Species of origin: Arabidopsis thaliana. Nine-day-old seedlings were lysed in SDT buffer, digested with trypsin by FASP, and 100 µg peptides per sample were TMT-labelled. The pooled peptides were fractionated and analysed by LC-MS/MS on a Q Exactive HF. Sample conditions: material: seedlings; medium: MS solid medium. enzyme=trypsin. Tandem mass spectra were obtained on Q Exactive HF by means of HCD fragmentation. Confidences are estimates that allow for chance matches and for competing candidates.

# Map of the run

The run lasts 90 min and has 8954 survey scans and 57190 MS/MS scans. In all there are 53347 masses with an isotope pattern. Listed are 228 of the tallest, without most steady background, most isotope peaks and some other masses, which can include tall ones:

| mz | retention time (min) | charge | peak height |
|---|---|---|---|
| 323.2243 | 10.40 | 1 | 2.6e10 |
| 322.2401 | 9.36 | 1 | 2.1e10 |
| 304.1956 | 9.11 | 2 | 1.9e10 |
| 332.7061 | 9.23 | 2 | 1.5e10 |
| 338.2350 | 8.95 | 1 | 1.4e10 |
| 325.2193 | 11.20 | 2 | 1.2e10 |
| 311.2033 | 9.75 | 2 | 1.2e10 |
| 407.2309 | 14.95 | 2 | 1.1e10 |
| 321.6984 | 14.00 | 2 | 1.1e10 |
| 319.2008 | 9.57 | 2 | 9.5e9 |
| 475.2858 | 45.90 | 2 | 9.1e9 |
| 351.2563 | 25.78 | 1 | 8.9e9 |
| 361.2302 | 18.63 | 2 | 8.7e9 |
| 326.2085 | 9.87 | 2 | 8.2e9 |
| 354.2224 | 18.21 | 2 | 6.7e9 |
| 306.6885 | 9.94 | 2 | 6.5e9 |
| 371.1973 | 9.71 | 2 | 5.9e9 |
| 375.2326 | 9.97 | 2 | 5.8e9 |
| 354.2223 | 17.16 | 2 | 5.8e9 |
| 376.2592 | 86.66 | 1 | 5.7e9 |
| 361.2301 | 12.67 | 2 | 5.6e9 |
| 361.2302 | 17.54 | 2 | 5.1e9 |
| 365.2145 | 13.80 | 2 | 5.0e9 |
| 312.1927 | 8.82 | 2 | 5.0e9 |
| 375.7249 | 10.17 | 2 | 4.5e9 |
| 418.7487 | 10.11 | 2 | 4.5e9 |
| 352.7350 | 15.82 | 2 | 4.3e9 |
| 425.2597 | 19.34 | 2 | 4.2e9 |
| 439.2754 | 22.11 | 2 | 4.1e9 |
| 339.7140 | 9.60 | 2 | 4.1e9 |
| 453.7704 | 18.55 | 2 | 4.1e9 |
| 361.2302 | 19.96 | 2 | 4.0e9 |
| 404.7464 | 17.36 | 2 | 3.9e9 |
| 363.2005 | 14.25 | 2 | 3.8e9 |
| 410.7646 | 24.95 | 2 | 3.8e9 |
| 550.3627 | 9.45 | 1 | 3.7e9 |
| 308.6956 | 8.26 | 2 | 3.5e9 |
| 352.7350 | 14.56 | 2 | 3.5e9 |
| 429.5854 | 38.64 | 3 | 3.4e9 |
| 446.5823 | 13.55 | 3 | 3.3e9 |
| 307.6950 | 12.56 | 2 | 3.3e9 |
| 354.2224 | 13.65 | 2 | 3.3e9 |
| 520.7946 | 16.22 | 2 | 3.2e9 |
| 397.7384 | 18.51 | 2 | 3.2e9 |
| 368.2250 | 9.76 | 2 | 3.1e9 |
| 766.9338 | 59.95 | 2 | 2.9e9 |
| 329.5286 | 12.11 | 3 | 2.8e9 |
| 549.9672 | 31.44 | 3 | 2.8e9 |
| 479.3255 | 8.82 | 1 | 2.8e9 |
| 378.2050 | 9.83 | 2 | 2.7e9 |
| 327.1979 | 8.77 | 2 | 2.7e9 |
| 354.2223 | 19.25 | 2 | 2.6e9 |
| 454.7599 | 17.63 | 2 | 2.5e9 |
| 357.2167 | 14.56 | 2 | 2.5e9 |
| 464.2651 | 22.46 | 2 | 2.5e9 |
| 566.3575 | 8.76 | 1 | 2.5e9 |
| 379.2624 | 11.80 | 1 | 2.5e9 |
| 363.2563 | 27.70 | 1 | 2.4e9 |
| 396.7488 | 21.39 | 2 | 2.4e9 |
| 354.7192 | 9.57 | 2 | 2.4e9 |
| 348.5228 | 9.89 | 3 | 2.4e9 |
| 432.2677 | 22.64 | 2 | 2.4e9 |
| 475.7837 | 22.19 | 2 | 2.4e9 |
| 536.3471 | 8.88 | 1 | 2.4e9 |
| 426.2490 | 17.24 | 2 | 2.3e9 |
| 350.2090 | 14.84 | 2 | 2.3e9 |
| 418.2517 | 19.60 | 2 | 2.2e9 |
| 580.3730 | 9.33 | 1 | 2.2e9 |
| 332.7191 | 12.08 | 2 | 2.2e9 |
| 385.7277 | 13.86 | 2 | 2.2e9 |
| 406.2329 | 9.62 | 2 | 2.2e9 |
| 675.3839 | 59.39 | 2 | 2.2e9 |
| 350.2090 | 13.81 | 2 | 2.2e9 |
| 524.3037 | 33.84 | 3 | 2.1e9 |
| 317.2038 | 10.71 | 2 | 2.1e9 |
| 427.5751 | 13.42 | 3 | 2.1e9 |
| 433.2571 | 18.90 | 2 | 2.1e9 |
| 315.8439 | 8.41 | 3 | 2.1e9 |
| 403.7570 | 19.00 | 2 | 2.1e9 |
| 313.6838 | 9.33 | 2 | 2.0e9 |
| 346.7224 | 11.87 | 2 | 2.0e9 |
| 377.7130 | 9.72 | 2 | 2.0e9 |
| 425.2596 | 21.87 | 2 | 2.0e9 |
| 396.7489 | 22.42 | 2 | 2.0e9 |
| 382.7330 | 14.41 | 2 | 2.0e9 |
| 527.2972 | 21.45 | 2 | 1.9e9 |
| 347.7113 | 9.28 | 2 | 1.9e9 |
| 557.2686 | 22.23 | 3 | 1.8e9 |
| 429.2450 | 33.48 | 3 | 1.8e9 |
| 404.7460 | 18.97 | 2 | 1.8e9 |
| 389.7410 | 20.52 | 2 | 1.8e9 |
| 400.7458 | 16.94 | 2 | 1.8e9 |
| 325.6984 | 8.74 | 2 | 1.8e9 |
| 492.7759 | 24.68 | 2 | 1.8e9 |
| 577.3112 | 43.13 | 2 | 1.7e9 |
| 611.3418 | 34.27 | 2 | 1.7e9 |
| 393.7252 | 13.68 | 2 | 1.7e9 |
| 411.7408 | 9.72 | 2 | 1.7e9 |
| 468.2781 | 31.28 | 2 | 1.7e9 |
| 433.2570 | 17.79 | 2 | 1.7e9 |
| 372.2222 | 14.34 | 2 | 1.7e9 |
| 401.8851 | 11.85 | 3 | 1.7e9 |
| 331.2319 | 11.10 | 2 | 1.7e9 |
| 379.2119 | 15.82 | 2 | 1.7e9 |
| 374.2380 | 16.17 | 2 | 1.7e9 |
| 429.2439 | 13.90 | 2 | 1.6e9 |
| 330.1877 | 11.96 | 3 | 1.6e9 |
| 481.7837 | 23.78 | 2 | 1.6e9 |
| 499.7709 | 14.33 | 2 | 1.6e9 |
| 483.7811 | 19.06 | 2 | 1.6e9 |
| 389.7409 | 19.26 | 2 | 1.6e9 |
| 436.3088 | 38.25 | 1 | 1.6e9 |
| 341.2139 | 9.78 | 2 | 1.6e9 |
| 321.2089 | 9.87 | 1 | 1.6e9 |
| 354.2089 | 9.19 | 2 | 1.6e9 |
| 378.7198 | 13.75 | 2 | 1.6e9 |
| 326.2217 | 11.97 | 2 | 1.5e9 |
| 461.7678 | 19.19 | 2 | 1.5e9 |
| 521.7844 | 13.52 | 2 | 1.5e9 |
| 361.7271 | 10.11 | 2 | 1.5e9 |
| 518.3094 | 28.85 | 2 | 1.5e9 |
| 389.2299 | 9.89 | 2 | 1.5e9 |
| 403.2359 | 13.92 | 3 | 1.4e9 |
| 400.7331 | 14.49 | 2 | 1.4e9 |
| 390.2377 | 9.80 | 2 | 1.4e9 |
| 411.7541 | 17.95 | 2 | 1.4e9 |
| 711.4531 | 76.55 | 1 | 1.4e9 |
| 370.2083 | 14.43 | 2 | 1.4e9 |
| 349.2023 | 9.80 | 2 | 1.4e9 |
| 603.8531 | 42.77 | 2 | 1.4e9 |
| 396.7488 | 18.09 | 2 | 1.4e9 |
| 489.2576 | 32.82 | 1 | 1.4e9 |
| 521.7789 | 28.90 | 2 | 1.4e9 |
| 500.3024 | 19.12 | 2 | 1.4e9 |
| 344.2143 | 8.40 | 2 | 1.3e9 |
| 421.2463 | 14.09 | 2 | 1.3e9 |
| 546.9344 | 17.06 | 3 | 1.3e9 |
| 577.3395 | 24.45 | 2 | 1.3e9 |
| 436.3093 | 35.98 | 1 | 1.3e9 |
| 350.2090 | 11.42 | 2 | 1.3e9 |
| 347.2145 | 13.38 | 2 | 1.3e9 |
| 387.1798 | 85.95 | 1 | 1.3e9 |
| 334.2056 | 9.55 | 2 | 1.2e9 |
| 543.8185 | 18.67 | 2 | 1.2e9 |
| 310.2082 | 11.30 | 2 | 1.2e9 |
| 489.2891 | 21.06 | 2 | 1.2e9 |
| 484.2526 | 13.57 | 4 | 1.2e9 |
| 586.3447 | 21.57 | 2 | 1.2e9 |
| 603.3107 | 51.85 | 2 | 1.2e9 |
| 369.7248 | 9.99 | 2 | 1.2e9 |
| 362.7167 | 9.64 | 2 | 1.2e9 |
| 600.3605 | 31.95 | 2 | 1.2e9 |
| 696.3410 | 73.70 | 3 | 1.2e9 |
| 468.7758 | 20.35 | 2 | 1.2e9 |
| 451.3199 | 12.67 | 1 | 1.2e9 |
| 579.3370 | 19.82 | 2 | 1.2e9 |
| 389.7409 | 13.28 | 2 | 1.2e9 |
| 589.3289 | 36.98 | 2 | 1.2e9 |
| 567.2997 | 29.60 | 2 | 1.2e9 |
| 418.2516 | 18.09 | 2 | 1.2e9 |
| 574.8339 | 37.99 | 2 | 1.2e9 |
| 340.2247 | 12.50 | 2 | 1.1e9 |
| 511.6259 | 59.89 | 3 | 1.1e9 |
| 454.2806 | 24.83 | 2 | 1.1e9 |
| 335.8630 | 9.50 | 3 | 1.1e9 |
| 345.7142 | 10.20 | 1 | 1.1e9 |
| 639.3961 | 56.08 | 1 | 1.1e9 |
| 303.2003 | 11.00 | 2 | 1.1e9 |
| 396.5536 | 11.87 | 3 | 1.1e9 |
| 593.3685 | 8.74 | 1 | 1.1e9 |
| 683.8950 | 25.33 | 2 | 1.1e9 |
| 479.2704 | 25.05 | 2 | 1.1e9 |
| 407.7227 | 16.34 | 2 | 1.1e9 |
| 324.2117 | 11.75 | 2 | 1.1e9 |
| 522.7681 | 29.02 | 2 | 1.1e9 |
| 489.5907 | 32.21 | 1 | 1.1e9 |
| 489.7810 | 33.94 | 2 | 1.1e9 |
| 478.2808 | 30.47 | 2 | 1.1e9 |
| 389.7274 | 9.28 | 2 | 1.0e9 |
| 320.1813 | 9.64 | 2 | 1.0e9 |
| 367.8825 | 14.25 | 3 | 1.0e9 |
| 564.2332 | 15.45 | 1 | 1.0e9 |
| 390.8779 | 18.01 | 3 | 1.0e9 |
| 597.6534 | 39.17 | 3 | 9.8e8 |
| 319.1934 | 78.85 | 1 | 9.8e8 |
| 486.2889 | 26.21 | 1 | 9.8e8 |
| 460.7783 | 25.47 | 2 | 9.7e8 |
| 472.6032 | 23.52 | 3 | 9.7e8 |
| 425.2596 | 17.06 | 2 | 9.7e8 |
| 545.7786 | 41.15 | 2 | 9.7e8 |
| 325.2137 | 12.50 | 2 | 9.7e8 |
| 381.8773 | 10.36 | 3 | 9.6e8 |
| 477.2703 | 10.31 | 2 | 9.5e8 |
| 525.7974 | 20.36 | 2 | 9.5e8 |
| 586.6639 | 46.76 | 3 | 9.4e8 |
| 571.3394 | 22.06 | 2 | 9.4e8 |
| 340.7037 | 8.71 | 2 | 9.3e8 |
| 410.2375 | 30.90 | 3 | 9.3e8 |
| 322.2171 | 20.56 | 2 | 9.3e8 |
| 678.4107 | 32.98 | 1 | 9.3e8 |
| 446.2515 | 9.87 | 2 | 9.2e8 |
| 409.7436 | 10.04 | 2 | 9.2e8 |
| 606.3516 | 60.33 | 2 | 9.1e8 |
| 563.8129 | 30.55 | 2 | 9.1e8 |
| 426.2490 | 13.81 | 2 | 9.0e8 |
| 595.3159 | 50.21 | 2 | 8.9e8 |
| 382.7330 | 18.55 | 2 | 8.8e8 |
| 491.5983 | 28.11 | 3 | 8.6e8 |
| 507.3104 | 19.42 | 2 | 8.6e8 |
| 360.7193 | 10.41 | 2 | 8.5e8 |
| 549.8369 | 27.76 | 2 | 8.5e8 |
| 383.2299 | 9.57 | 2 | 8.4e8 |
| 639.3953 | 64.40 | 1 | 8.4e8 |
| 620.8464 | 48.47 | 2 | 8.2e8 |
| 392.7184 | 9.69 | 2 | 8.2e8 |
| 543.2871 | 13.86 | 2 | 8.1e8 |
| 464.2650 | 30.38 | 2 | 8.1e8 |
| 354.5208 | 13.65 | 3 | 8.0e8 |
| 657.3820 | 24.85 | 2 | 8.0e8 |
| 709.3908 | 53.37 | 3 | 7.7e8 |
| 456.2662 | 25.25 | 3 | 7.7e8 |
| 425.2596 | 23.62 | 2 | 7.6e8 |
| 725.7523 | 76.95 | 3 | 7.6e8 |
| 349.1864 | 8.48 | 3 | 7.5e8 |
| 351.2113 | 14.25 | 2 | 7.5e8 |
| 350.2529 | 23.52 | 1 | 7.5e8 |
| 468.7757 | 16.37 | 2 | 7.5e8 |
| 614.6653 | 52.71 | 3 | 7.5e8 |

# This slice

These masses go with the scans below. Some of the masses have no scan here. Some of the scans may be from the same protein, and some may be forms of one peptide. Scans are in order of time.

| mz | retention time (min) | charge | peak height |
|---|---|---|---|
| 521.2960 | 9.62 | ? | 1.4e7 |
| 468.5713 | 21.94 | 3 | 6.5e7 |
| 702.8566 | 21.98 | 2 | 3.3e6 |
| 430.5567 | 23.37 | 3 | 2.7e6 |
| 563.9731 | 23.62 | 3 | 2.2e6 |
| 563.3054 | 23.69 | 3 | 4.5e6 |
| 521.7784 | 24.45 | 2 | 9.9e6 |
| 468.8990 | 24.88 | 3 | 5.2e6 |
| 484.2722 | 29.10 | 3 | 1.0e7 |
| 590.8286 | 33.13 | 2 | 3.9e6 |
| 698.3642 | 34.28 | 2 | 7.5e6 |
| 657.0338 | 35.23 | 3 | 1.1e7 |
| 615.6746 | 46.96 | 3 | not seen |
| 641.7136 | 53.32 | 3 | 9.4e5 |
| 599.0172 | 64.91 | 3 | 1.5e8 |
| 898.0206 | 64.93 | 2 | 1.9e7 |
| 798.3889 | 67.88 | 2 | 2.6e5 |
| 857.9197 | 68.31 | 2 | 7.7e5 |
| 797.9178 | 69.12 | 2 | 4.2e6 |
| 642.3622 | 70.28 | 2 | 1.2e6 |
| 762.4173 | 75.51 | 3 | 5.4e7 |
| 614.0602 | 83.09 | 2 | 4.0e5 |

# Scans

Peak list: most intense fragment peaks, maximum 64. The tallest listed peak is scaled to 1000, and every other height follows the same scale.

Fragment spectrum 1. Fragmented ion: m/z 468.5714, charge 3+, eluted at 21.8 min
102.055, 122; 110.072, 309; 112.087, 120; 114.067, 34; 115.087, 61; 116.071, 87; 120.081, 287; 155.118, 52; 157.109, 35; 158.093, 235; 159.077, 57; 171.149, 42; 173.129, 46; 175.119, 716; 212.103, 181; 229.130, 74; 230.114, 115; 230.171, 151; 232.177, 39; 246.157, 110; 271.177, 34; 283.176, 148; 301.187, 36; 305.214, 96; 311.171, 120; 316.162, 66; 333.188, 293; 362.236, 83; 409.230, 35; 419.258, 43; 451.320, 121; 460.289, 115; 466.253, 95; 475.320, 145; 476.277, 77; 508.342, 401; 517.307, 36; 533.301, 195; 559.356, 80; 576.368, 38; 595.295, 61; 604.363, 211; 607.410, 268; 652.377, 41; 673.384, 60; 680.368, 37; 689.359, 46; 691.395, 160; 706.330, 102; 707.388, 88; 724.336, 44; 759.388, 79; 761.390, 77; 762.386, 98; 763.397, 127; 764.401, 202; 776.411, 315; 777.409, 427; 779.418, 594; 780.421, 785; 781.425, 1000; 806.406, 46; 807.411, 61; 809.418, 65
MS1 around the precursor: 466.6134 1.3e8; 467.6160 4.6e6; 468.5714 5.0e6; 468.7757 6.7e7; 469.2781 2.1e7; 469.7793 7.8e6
Assigned peaks:
m/z 102.055: imm. E
m/z 110.072: imm. H
m/z 112.087: imm. R-NH3
m/z 120.081: imm. F
m/z 157.109: y1-H2O
m/z 158.093: y1-NH3
m/z 175.119: y1
m/z 305.214: cleaved tag
m/z 409.230: y3
m/z 419.258: b1
m/z 466.253: y4
m/z 476.277: b2
m/z 533.301: b3
m/z 595.295: y5
m/z 652.377: a4
m/z 680.368: b4
m/z 706.330: y6-H2O
m/z 724.336: y6
m/z 809.418: b5
Best hit: [TMTpro]-NGGFEEGPHR, probability 99%
Protein: F17A17.37 protein (ATHA2-1, Q9SFB1)

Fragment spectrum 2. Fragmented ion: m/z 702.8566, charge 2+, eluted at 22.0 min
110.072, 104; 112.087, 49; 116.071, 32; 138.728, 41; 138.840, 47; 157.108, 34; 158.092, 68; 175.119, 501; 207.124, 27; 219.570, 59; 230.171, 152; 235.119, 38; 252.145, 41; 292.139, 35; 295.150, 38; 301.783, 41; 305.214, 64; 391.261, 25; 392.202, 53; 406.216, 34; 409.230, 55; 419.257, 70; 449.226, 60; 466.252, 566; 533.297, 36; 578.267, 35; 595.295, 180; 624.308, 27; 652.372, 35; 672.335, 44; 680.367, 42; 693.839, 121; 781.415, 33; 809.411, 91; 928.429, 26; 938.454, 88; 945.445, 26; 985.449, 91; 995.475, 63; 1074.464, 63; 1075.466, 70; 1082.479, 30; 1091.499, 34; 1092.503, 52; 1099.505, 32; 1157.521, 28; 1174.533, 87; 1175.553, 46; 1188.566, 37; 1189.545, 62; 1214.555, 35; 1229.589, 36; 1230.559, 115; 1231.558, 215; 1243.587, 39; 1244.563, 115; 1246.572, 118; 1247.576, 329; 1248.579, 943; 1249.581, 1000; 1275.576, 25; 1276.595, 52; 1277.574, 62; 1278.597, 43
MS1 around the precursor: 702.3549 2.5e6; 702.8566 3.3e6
Assigned peaks:
m/z 110.072: imm. H
m/z 112.087: imm. R-NH3
m/z 157.108: y1-H2O
m/z 158.092: y1-NH3
m/z 175.119: y1
m/z 292.139: internal GPH
m/z 295.150: y2-NH3
m/z 305.214: cleaved tag
m/z 391.261: a1
m/z 392.202: y3-NH3
m/z 409.230: y3
m/z 419.257: b1
m/z 449.226: y4-NH3
m/z 466.252: y4
m/z 533.297: b3
m/z 578.267: y5-NH3
m/z 595.295: y5
m/z 652.372: a4
m/z 680.367: b4
m/z 693.839: p-NH3++
m/z 781.415: a5
m/z 809.411: b5
m/z 928.429: y8
m/z 938.454: b6
m/z 985.449: y9
m/z 995.475: b7
m/z 1229.589: b9
Best hit: [TMTpro]-NGGFEEGPHR with an M+1 precursor, probability 99%
Protein: F17A17.37 protein (ATHA2-1, Q9SFB1)

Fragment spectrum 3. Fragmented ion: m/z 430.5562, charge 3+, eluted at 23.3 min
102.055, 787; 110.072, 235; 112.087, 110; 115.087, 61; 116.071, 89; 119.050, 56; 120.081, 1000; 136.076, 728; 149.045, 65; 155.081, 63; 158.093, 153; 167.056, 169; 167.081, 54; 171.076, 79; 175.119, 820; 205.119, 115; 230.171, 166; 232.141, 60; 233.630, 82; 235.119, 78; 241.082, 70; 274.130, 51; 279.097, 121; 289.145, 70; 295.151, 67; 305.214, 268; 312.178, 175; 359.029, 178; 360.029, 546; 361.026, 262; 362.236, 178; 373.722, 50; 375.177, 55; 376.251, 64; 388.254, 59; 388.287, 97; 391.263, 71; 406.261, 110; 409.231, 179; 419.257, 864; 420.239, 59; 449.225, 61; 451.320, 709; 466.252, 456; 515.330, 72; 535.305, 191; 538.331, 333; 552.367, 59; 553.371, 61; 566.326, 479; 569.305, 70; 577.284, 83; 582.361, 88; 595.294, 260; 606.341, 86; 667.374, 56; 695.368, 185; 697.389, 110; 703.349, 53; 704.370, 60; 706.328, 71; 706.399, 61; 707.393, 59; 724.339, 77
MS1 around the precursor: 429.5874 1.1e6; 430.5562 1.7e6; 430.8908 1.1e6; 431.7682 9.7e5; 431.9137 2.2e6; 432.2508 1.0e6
Relative to scan 1, this peptide measures about 114.05 Da lighter. The peaks in common include scan 1's y1, y3, y4, y5 and y6. Moved by the same mass: scan 1's b2 to 362.236 (b1 here), b3 to 419.257 (b2 here), b4 to 566.326 (b3 here), b5 to 695.368 (b4 here).
Assigned peaks:
m/z 102.055: imm. E
m/z 110.072: imm. H
m/z 112.087: imm. R-NH3
m/z 120.081: imm. F
m/z 155.081: internal GP
m/z 158.093: y1-NH3
m/z 175.119: y1
m/z 205.119: y3++
m/z 233.630: y4++
m/z 235.119: internal PH
m/z 289.145: y5-H2O++
m/z 295.151: y2-NH3
m/z 305.214: cleaved tag
m/z 312.178: y2
m/z 362.236: b1
m/z 391.263: a2
m/z 409.231: y3
m/z 419.257: b2
m/z 449.225: y4-NH3
m/z 466.252: y4
m/z 538.331: a3
m/z 566.326: b3
m/z 577.284: y5-H2O
m/z 595.294: y5
m/z 667.374: a4
m/z 695.368: b4
m/z 706.328: y6-H2O
m/z 724.339: y6
Best hit: [TMTpro]-GGFEEGPHR, probability 99%
Protein: F17A17.37 protein (ATHA2-1, Q9SFB1)

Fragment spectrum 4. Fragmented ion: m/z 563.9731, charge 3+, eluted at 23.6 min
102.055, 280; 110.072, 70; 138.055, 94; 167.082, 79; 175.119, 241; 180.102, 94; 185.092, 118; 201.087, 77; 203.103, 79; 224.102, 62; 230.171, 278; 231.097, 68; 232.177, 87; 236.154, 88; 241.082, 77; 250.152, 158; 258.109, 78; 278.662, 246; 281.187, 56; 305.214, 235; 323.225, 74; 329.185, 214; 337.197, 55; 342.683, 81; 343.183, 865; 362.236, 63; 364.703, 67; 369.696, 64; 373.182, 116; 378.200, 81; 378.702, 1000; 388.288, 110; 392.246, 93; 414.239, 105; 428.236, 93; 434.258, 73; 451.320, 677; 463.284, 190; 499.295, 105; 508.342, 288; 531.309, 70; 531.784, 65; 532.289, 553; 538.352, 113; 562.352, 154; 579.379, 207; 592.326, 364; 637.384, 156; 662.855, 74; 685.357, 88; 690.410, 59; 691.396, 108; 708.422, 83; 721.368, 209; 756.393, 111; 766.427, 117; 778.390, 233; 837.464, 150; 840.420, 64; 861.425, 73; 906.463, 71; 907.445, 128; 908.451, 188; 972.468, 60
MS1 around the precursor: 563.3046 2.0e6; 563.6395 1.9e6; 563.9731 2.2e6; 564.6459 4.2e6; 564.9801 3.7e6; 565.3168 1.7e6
Assigned peaks:
m/z 102.055: imm. E
m/z 305.214: cleaved tag
m/z 392.246: b1
m/z 451.320: y1
m/z 463.284: b2
m/z 562.352: y2-NH3
m/z 579.379: y2
m/z 592.326: b3
m/z 690.410: y3-H2O
m/z 691.396: y3-NH3
m/z 708.422: y3
m/z 721.368: b4
m/z 778.390: b5
m/z 861.425: b6-H2O
Best hit: [TMTpro]-SAEEGTTEQK[TMTpro] with an M+2 precursor, probability 99%
Protein: La protein 1 (LA1, Q93ZV7)

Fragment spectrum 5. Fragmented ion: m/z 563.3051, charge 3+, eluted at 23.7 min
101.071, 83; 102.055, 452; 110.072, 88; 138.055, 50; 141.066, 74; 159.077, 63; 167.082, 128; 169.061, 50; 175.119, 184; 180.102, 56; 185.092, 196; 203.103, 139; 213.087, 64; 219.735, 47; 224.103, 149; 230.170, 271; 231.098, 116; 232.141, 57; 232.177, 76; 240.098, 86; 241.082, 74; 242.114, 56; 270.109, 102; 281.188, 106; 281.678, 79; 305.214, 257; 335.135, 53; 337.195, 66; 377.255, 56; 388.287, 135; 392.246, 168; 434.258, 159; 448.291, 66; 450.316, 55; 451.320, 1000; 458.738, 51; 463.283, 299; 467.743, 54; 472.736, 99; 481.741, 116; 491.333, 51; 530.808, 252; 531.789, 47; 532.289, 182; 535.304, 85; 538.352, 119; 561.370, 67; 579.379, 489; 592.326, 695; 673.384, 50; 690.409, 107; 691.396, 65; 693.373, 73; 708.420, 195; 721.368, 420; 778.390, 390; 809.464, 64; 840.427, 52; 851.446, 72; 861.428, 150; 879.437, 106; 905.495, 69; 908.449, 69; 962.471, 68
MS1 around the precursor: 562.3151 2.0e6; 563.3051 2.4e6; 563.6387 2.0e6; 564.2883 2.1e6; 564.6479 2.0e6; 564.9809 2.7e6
Assigned peaks:
m/z 101.071: imm. Q
m/z 102.055: imm. E
m/z 141.066: internal GT-H2O
m/z 159.077: internal GT
m/z 185.092: internal TT-H2O
m/z 203.103: internal TT
m/z 213.087: internal TE-H2O
m/z 231.098: internal TE
m/z 281.678: y2-NH3++
m/z 305.214: cleaved tag
m/z 392.246: b1
m/z 451.320: y1
m/z 463.283: b2
m/z 561.370: y2-H2O
m/z 579.379: y2
m/z 592.326: b3
m/z 690.409: y3-H2O
m/z 691.396: y3-NH3
m/z 693.373: a4
m/z 708.420: y3
m/z 721.368: b4
m/z 778.390: b5
m/z 809.464: y4
m/z 851.446: a6
m/z 861.428: b6-H2O
m/z 879.437: b6
m/z 962.471: b7-H2O
Best hit: [TMTpro]-SAEEGTTEQK[TMTpro], probability 99%
Protein: La protein 1 (LA1, Q93ZV7)

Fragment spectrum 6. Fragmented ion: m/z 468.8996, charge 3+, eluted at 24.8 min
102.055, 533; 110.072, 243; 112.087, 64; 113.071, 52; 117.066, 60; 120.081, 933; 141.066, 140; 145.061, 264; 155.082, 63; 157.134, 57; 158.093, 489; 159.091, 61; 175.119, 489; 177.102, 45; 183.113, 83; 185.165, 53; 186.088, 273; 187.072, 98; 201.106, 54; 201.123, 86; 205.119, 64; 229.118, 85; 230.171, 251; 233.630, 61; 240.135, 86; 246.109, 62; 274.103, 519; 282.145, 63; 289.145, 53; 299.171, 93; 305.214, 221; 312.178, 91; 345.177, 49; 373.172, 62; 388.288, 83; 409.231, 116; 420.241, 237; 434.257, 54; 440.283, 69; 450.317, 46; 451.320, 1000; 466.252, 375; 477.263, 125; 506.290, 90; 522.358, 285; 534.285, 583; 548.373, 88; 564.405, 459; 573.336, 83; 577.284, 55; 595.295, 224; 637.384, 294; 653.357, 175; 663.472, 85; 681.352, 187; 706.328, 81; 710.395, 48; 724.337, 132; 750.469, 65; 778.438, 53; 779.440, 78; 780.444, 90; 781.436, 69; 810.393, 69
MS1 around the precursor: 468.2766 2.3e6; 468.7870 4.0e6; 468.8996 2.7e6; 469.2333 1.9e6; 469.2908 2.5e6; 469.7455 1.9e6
Relative to scan 1, the neutral mass is about 0.98 Da heavier. The peaks in common include scan 1's y1, y3, y4, y5 and y6. Moved by the same mass: scan 1's b1 to 420.241, b2 to 477.263, b3 to 534.285, b4 to 681.352, b5 to 810.393.
Assigned peaks:
m/z 102.055: imm. E
m/z 110.072: imm. H
m/z 112.087: imm. R-NH3
m/z 120.081: imm. F
m/z 155.082: internal GP
m/z 158.093: y1-NH3
m/z 175.119: y1
m/z 187.072: internal EG
m/z 205.119: y3++
m/z 233.630: y4++
m/z 289.145: y5-H2O++
m/z 305.214: cleaved tag
m/z 312.178: y2
m/z 409.231: y3
m/z 420.241: b1
m/z 466.252: y4
m/z 477.263: b2
m/z 506.290: a3
m/z 534.285: b3
m/z 577.284: y5-H2O
m/z 595.295: y5
m/z 653.357: a4
m/z 681.352: b4
m/z 706.328: y6-H2O
m/z 724.337: y6
m/z 810.393: b5
Best hit: [TMTpro]-N[Deamidated]GGFEEGPHR, probability 99%
Protein: F17A17.37 protein (ATHA2-1, Q9SFB1)

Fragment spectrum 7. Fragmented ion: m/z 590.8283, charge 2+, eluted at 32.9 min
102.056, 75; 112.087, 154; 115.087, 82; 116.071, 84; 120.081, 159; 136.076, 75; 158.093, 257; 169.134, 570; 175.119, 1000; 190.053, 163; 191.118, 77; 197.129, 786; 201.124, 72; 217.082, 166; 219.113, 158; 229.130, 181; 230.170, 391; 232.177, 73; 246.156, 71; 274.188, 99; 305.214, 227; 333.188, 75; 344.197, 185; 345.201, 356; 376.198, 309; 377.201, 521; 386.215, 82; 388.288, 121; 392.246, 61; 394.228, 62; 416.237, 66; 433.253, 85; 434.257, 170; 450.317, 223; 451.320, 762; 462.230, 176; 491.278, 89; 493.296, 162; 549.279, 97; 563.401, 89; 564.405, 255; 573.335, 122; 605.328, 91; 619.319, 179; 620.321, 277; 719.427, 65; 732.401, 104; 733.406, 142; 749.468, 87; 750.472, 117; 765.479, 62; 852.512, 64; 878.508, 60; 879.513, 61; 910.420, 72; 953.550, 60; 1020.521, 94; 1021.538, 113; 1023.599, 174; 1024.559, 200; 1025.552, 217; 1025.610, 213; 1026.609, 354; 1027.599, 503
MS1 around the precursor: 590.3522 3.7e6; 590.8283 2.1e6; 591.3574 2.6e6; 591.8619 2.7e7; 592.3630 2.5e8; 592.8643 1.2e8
Assigned peaks:
m/z 102.056: imm. E
m/z 112.087: imm. R-NH3
m/z 158.093: y1-NH3
m/z 175.119: y1
m/z 305.214: cleaved tag
m/z 333.188: y3
m/z 392.246: b1
m/z 462.230: y4
m/z 719.427: b4
Best hit: [TMTpro]-SVIDEASR, probability 50%
Protein: Protein argonaute 2 (AGO2, Q9SHF3), if the peptide is right

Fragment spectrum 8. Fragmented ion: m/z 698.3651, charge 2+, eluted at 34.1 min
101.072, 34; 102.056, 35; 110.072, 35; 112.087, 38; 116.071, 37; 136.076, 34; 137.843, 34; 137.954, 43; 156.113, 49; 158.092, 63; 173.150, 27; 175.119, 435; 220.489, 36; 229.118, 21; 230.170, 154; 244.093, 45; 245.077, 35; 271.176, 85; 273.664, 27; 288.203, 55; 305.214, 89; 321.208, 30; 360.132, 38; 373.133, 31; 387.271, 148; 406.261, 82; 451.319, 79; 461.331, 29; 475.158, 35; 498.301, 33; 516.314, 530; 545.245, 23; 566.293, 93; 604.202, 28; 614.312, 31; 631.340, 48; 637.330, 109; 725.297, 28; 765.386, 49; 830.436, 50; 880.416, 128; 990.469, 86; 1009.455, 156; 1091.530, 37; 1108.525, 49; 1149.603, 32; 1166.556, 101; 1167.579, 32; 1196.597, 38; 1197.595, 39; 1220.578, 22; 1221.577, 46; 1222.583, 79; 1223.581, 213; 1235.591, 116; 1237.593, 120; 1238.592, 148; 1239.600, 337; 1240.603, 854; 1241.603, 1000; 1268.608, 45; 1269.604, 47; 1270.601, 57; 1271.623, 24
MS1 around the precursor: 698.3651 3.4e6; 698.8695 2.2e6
Assigned peaks:
m/z 101.072: imm. Q
m/z 102.056: imm. E
m/z 112.087: imm. R-NH3
m/z 158.092: y1-NH3
m/z 175.119: y1
m/z 271.176: y2-NH3
m/z 288.203: y2
m/z 305.214: cleaved tag
m/z 360.132: internal C[Carbamidomethyl]AQ
m/z 373.133: internal QDE
m/z 387.271: y3
m/z 406.261: b1
m/z 475.158: internal C[Carbamidomethyl]AQD
m/z 498.301: y4-H2O
m/z 516.314: y4
m/z 566.293: b2
m/z 614.312: y5-NH3
m/z 631.340: y5
m/z 637.330: b3
m/z 765.386: b4
m/z 830.436: y7
m/z 880.416: b5
m/z 990.469: y8
m/z 1009.455: b6
m/z 1108.525: b7
Best hit: [TMTpro]-TC[Carbamidomethyl]AQDEVLR, probability 99%
Protein: F17A17.37 protein (ATHA2-1, Q9SFB1)

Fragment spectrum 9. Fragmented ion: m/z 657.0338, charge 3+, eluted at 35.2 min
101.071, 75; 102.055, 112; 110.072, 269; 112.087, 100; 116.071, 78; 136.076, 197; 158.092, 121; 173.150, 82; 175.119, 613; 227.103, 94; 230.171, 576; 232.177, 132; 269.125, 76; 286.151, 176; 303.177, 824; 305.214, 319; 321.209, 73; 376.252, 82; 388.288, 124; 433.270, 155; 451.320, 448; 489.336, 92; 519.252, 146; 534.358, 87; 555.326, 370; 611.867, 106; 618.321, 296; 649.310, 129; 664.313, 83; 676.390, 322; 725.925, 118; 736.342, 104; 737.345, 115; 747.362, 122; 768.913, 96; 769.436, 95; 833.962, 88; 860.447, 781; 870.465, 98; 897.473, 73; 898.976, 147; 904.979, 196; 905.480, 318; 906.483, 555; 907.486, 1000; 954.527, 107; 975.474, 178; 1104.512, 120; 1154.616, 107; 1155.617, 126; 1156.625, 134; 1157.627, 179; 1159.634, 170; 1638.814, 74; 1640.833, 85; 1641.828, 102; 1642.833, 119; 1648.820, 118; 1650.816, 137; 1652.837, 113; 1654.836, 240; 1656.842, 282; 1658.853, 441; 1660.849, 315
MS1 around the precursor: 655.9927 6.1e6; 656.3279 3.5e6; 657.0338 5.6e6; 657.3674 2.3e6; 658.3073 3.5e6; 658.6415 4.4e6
Assigned peaks:
m/z 101.071: imm. Q
m/z 102.055: imm. E
m/z 112.087: imm. R-NH3
m/z 158.092: y1-NH3
m/z 175.119: y1
m/z 286.151: y2-NH3
m/z 303.177: y2
m/z 305.214: cleaved tag
m/z 433.270: b1
m/z 519.252: y4
m/z 555.326: b4++
m/z 611.867: b5++
m/z 618.321: y5
m/z 676.390: b6++
m/z 725.925: b7++
m/z 747.362: y6
m/z 768.913: y10++
m/z 769.436: b8++
m/z 833.962: b9++
m/z 860.447: y7
m/z 975.474: y8
m/z 1104.512: y9
Best hit: [TMTpro]-QK[TMTpro]EDLEVSEQR, probability 99%
Protein: WEB family protein At5g16730, chloroplastic (At5g16730, Q9LFE4)

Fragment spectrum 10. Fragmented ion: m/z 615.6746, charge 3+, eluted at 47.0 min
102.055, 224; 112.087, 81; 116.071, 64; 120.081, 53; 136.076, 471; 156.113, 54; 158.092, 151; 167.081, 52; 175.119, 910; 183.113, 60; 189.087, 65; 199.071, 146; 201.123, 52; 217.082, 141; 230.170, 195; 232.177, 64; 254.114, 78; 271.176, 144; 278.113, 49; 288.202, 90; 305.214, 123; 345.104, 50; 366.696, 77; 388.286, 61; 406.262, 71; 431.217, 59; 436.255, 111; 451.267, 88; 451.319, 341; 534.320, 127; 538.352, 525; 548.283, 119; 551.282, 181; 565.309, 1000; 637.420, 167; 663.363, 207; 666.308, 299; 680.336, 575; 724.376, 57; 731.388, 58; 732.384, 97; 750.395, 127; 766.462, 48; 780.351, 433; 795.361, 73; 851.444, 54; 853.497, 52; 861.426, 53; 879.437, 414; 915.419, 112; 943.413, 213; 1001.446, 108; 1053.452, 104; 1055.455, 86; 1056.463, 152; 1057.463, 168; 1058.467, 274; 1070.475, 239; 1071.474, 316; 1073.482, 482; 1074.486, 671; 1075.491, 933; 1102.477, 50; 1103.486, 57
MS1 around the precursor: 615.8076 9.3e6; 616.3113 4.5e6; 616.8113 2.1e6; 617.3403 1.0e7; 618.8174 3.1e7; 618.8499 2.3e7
Assigned peaks:
m/z 102.055: imm. E
m/z 305.214: cleaved tag
m/z 406.262: b1
m/z 451.319: y1
m/z 534.320: b2
m/z 538.352: y2
m/z 637.420: y3
m/z 663.363: b3
m/z 732.384: b4-H2O
m/z 750.395: b4
m/z 766.462: y4
m/z 851.444: a5
m/z 853.497: y5
m/z 861.426: b5-H2O
m/z 879.437: b5
Best hit: [TMTpro]-TQESELSEVSK[TMTpro], probability 99%
Protein: hypothetical protein (AT9943_LOCUS15131, A0A7G2EZC3)
Probable co-eluting peptide: [TMTpro]-MDDNYLR, 2+, precursor 615.81. Ions: y1 175.119, y2 288.202, y3 451.267, b2 551.282, y4 565.309, b3 666.308, y5 680.336, b4 780.351, y6 795.361, b5 943.413

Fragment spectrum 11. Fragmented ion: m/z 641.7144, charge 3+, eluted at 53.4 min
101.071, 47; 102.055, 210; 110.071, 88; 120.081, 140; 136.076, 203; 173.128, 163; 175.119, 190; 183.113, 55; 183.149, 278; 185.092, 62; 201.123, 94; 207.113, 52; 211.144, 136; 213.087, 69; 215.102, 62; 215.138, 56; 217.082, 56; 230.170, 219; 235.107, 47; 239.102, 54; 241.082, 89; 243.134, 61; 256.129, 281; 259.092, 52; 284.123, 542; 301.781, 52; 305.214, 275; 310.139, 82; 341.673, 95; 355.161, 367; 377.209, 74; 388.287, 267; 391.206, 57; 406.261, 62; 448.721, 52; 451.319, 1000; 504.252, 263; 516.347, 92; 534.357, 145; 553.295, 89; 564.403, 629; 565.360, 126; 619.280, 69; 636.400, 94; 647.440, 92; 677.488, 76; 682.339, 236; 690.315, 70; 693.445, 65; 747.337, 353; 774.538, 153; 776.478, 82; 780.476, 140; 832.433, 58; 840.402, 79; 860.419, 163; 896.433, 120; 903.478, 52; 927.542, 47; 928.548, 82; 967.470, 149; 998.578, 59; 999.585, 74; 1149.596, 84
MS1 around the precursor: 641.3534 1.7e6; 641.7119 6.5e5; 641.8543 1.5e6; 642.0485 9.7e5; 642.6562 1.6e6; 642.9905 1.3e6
Assigned peaks:
m/z 102.055: imm. E
m/z 305.214: cleaved tag
m/z 451.319: y1
m/z 516.347: b2-H2O
m/z 534.357: b2
m/z 564.403: y2
m/z 647.440: b3
m/z 677.488: y3
m/z 774.538: y4
m/z 776.478: b4
m/z 1149.596: b7
Best hit: K[TMTpro]TLEEEDPIIK[TMTpro], probability 95%
Protein: MD-2-related lipid-recognition protein 3 (ML3, Q9FF98)

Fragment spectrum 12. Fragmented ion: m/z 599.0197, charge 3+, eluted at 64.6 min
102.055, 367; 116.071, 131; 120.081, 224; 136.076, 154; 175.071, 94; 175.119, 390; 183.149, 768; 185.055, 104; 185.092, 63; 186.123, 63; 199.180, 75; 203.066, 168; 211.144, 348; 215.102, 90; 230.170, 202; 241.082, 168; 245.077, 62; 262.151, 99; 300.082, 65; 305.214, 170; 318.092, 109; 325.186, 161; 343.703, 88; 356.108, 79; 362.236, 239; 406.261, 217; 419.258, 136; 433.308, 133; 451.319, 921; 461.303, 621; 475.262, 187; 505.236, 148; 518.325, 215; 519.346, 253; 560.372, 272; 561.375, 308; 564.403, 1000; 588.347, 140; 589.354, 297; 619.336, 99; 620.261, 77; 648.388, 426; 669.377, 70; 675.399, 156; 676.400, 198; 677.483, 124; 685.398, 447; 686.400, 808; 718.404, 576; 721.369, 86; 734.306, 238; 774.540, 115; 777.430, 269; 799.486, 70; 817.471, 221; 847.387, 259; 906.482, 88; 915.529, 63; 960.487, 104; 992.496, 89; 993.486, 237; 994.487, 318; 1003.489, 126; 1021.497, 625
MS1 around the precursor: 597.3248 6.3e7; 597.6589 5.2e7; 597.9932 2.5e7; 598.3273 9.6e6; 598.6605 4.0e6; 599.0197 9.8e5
Against scan 11, the neutral mass is about 128.08 Da lighter. The peaks in common include scan 11's y1, y2, y3 and y4. Shifted by that mass: that scan's b3 to 519.346 (b2 here), b4 to 648.388 (b3 here), b7 to 1021.497 (b6 here).
Assigned peaks:
m/z 102.055: imm. E
m/z 305.214: cleaved tag
m/z 406.261: b1
m/z 433.308: y1-H2O
m/z 451.319: y1
m/z 519.346: b2
m/z 564.403: y2
m/z 648.388: b3
m/z 677.483: y3
m/z 774.540: y4
m/z 777.430: b4
m/z 1003.489: b6-H2O
m/z 1021.497: b6
Best hit: [TMTpro]-TLEEEDPIIK[TMTpro], probability 90%
Protein: MD-2-related lipid-recognition protein 3 (ML3, Q9FF98)

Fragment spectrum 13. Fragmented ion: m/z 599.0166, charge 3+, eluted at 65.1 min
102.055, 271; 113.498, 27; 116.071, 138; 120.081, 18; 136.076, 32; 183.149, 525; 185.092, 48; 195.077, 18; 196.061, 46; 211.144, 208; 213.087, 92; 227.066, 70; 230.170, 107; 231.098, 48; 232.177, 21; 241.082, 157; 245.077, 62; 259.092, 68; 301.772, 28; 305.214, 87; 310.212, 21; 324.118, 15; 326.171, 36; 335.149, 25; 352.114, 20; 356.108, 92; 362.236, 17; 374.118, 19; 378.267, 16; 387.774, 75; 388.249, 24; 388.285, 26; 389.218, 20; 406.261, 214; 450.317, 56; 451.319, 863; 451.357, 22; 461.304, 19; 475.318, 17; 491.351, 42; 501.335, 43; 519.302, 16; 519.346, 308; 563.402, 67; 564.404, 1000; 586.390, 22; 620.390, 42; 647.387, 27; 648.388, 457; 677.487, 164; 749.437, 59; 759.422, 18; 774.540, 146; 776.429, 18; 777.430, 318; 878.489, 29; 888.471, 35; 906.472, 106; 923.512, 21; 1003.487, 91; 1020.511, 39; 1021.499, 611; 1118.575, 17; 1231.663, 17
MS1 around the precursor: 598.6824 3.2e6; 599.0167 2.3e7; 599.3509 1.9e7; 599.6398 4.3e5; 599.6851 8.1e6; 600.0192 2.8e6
The same precursor as scan 12. Shared peaks include scan 12's b2, b3, b4, b6, y1, y2, y3 and y4.
Assigned peaks:
m/z 102.055: imm. E
m/z 183.149: internal PI-CO
m/z 185.092: internal DP-CO
m/z 211.144: internal PI
m/z 213.087: internal DP
m/z 227.066: internal ED-H2O
m/z 231.098: internal EE-CO
m/z 241.082: internal EE-H2O
m/z 245.077: internal ED
m/z 259.092: internal EE
m/z 305.214: cleaved tag
m/z 326.171: internal DPI
m/z 356.108: internal EED-H2O
m/z 374.118: internal EED
m/z 378.267: a1
m/z 387.774: y4++
m/z 406.261: b1
m/z 451.319: y1
m/z 491.351: a2
m/z 501.335: b2-H2O
m/z 519.346: b2
m/z 564.404: y2
m/z 620.390: a3
m/z 648.388: b3
m/z 677.487: y3
m/z 749.437: a4
m/z 759.422: b4-H2O
m/z 774.540: y4
m/z 777.430: b4
m/z 906.472: b5
m/z 1003.487: b6-H2O
m/z 1021.499: b6
Best hit: [TMTpro]-TLEEEDPIIK[TMTpro], probability 99%
Protein: MD-2-related lipid-recognition protein 3 (ML3, Q9FF98)

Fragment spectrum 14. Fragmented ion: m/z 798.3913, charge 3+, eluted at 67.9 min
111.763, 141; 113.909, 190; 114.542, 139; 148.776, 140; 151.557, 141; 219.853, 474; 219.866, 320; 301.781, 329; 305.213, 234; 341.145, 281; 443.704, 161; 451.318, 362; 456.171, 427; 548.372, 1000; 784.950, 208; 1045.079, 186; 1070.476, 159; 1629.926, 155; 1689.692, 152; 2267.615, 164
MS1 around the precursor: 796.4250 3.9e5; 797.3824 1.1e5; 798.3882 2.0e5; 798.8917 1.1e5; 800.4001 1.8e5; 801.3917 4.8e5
Assigned peaks: nothing assigned
Best hit: not identified

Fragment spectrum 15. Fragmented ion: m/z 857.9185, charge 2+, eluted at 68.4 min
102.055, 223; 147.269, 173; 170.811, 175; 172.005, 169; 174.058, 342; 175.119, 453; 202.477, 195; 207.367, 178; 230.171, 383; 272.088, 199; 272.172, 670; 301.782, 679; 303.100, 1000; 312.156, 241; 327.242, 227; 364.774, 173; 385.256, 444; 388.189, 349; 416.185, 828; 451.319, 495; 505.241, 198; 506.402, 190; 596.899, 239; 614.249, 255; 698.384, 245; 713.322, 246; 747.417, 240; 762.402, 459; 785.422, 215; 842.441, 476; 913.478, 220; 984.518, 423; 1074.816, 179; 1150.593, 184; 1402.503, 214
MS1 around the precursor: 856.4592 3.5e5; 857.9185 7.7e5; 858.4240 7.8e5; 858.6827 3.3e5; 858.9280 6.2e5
Assigned peaks:
m/z 102.055: imm. E
m/z 174.058: b1
m/z 303.100: b2
m/z 388.189: a3
m/z 416.185: b3
m/z 451.319: y1
m/z 614.249: b5-H2O
m/z 698.384: y3
m/z 713.322: b6-H2O
m/z 762.402: y12-H2O++
m/z 785.422: y4
m/z 842.441: y5
m/z 913.478: y6
m/z 984.518: y7
Best hit: [Acetyl]-MEIESVAAGSC[Carbamidomethyl]SK[TMTpro], probability 99%
Protein: EH domain-containing protein 1 (EHD1, Q94CF0)

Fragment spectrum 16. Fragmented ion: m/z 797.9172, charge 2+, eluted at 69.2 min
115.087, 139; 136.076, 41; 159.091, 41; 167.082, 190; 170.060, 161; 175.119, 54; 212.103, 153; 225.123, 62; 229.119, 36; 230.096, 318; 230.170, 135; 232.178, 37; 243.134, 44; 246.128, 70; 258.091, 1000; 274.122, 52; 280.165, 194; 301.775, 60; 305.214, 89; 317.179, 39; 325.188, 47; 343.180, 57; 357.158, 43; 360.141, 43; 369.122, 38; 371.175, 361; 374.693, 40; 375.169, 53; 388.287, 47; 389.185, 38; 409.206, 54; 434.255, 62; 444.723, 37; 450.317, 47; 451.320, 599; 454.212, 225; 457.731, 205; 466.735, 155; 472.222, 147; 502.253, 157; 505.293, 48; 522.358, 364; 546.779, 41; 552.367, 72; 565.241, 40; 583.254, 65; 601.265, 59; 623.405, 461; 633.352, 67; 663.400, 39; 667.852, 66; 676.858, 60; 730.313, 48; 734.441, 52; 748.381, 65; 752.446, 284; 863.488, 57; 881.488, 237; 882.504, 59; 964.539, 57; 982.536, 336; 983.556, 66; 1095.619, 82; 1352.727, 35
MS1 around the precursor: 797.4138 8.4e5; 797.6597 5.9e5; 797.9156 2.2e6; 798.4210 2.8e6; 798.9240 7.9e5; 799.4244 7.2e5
Assigned peaks:
m/z 225.123: b2-H2O
m/z 243.134: b2
m/z 305.214: cleaved tag
m/z 357.158: internal C[Carbamidomethyl]LT-H2O
m/z 360.141: internal TEE
m/z 371.175: internal IPC[Carbamidomethyl]
m/z 375.169: internal C[Carbamidomethyl]LT
m/z 451.320: y1
m/z 472.222: internal PC[Carbamidomethyl]LT
m/z 522.358: y2
m/z 601.265: internal PC[Carbamidomethyl]LTE
m/z 623.405: y3
m/z 667.852: y9-H2O++
m/z 676.858: y9++
m/z 734.441: y4-H2O
m/z 752.446: y4
m/z 863.488: y5-H2O
m/z 881.488: y5
m/z 982.536: y6
m/z 1095.619: y7
Best hit: [Acetyl]-SIPC[Carbamidomethyl]LTEETAK[TMTpro], probability 99%
Protein: La protein 1 (LA1, Q93ZV7)

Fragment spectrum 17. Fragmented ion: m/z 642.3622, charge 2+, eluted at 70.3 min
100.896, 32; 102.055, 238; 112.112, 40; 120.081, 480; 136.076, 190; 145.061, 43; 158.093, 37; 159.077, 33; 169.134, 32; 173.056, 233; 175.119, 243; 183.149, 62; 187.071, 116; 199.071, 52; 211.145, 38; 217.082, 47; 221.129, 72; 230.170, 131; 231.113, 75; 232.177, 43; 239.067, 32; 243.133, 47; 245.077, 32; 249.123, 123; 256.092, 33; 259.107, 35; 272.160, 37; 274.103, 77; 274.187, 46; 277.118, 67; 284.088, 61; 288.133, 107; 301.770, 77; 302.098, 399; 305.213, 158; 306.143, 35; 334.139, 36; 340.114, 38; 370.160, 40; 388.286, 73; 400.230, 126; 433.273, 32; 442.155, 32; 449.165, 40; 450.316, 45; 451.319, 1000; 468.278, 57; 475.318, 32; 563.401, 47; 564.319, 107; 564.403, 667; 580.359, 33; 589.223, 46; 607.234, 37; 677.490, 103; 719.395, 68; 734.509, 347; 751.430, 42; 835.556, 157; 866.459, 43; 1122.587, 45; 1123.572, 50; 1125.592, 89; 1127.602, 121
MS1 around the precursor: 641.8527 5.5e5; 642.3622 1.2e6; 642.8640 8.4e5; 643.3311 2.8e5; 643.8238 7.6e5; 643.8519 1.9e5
Assigned peaks:
m/z 102.055: imm. E
m/z 120.081: imm. F
m/z 145.061: a2
m/z 159.077: internal TG
m/z 173.056: b2
m/z 187.071: internal GE
m/z 221.129: internal FT-CO
m/z 231.113: internal FT-H2O
m/z 249.123: internal FT
m/z 259.107: internal EF-H2O
m/z 272.160: internal TGL
m/z 274.103: a3
m/z 277.118: internal EF
m/z 284.088: b3-H2O
m/z 288.133: internal FTG-H2O
m/z 302.098: b3
m/z 305.213: cleaved tag
m/z 306.143: internal FTG
m/z 334.139: internal GEF
m/z 449.165: b4
m/z 451.319: y1
m/z 564.403: y2
m/z 589.223: b6-H2O
m/z 607.234: b6
m/z 677.490: y3
m/z 734.509: y4
m/z 835.556: y5
Best hit: DGEFTGLLK[TMTpro], probability 99%
Protein: MD-2-related lipid-recognition protein 3 (ML3, Q9FF98)

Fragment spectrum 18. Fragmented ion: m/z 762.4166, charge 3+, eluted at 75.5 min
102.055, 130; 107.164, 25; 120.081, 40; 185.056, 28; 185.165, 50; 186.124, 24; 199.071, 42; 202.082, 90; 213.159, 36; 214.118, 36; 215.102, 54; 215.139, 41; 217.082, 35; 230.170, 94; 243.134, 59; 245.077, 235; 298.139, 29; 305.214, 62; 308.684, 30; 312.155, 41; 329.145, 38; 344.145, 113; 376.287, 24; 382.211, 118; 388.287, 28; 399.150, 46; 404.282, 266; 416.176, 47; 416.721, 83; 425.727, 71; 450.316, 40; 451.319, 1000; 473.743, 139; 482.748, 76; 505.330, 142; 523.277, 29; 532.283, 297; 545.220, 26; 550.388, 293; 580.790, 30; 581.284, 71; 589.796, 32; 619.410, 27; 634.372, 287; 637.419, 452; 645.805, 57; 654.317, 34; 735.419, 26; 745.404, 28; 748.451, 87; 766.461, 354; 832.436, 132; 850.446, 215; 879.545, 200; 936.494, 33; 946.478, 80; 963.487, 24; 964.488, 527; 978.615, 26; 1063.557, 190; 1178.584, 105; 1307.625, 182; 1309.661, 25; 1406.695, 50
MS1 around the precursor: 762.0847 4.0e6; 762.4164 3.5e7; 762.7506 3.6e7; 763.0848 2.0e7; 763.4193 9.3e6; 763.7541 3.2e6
Assigned peaks:
m/z 102.055: imm. E
m/z 185.165: internal VI-CO
m/z 186.124: internal NV-CO
m/z 199.071: internal ES-H2O
m/z 202.082: internal SN
m/z 213.159: internal VI
m/z 214.118: internal NV
m/z 215.102: internal VD
m/z 215.139: internal IE-CO
m/z 217.082: internal ES
m/z 243.134: internal IE
m/z 245.077: internal DE
m/z 305.214: cleaved tag
m/z 329.145: internal NVD
m/z 344.145: internal VDE
m/z 376.287: a1
m/z 404.282: b1
m/z 416.176: internal SNVD
m/z 451.319: y1
m/z 505.330: b2
m/z 550.388: y2
m/z 619.410: y3-H2O
m/z 634.372: b3
m/z 637.419: y3
m/z 745.404: b4-H2O
m/z 748.451: y4-H2O
m/z 766.461: y4
m/z 832.436: b5-H2O
m/z 850.446: b5
m/z 879.545: y5
m/z 936.494: a6
m/z 946.478: b6-H2O
m/z 964.488: b6
m/z 978.615: y6
m/z 1063.557: b7
m/z 1178.584: b8
m/z 1307.625: b9
m/z 1406.695: b10
Best hit: [TMTpro]-VTEESNVDEVIESVK[TMTpro], probability 99%
Protein: Gb|AAD26879.1 (Q9FG63)

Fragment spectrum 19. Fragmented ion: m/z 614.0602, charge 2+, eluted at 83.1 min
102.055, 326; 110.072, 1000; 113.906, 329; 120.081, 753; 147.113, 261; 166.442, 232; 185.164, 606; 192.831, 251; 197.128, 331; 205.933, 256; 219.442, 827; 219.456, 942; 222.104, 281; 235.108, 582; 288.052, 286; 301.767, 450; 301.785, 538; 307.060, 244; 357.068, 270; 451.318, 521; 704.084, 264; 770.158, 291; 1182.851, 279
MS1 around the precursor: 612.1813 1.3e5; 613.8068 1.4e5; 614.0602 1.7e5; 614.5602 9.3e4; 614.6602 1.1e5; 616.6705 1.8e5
Assigned peaks: nothing assigned
Best hit: none found

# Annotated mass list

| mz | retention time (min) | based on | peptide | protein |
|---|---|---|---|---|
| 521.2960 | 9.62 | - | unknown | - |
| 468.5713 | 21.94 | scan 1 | [TMTpro]-NGGFEEGPHR | ATHA2-1 |
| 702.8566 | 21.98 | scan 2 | [TMTpro]-NGGFEEGPHR with an M+1 precursor | ATHA2-1 |
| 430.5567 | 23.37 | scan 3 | [TMTpro]-GGFEEGPHR | ATHA2-1 |
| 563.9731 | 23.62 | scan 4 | [TMTpro]-SAEEGTTEQK[TMTpro] with an M+2 precursor | LA1 |
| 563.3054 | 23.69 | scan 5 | [TMTpro]-SAEEGTTEQK[TMTpro] | LA1 |
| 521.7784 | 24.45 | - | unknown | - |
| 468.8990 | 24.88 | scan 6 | [TMTpro]-N[Deamidated]GGFEEGPHR | ATHA2-1 |
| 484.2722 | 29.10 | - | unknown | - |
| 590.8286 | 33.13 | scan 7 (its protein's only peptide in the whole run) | [TMTpro]-SVIDEASR (uncertain) | AGO2, if the peptide is right (rests on one peptide) |
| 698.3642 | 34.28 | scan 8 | [TMTpro]-TC[Carbamidomethyl]AQDEVLR | ATHA2-1 |
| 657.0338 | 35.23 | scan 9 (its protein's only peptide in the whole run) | [TMTpro]-QK[TMTpro]EDLEVSEQR | At5g16730 (rests on one peptide) |
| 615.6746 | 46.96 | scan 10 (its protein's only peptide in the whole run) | [TMTpro]-TQESELSEVSK[TMTpro] | hypothetical protein (A0A7G2EZC3) (rests on one peptide) |
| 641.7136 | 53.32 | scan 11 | K[TMTpro]TLEEEDPIIK[TMTpro] | ML3 |
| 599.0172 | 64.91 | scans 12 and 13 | [TMTpro]-TLEEEDPIIK[TMTpro] | ML3 |
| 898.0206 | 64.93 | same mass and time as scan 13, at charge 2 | [TMTpro]-TLEEEDPIIK[TMTpro] | ML3 |
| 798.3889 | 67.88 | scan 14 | unknown | - |
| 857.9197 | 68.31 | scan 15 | [Acetyl]-MEIESVAAGSC[Carbamidomethyl]SK[TMTpro] | EHD1 |
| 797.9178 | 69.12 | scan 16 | [Acetyl]-SIPC[Carbamidomethyl]LTEETAK[TMTpro] | LA1 |
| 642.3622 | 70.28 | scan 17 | DGEFTGLLK[TMTpro] | ML3 |
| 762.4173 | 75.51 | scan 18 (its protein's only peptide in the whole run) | [TMTpro]-VTEESNVDEVIESVK[TMTpro] | Gb|AAD26879.1 (Q9FG63) (rests on one peptide) |
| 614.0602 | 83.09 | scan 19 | unknown | - |

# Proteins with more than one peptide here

- Scans 1, 2, 3, 6 and 8: 3 peptides of F17A17.37 protein (ATHA2-1, Q9SFB1). These scans cover residues 115-123 and 198-207 of its 365 residues.
- Scans 4, 5 and 16: 2 peptides of La protein 1 (LA1, Q93ZV7). These scans cover residues 2-12 and 246-255 of its 433 residues.
- Scans 11, 12, 13 and 17: 3 peptides of MD-2-related lipid-recognition protein 3 (ML3, Q9FF98). These scans cover residues 82-90 and 137-147 of its 164 residues.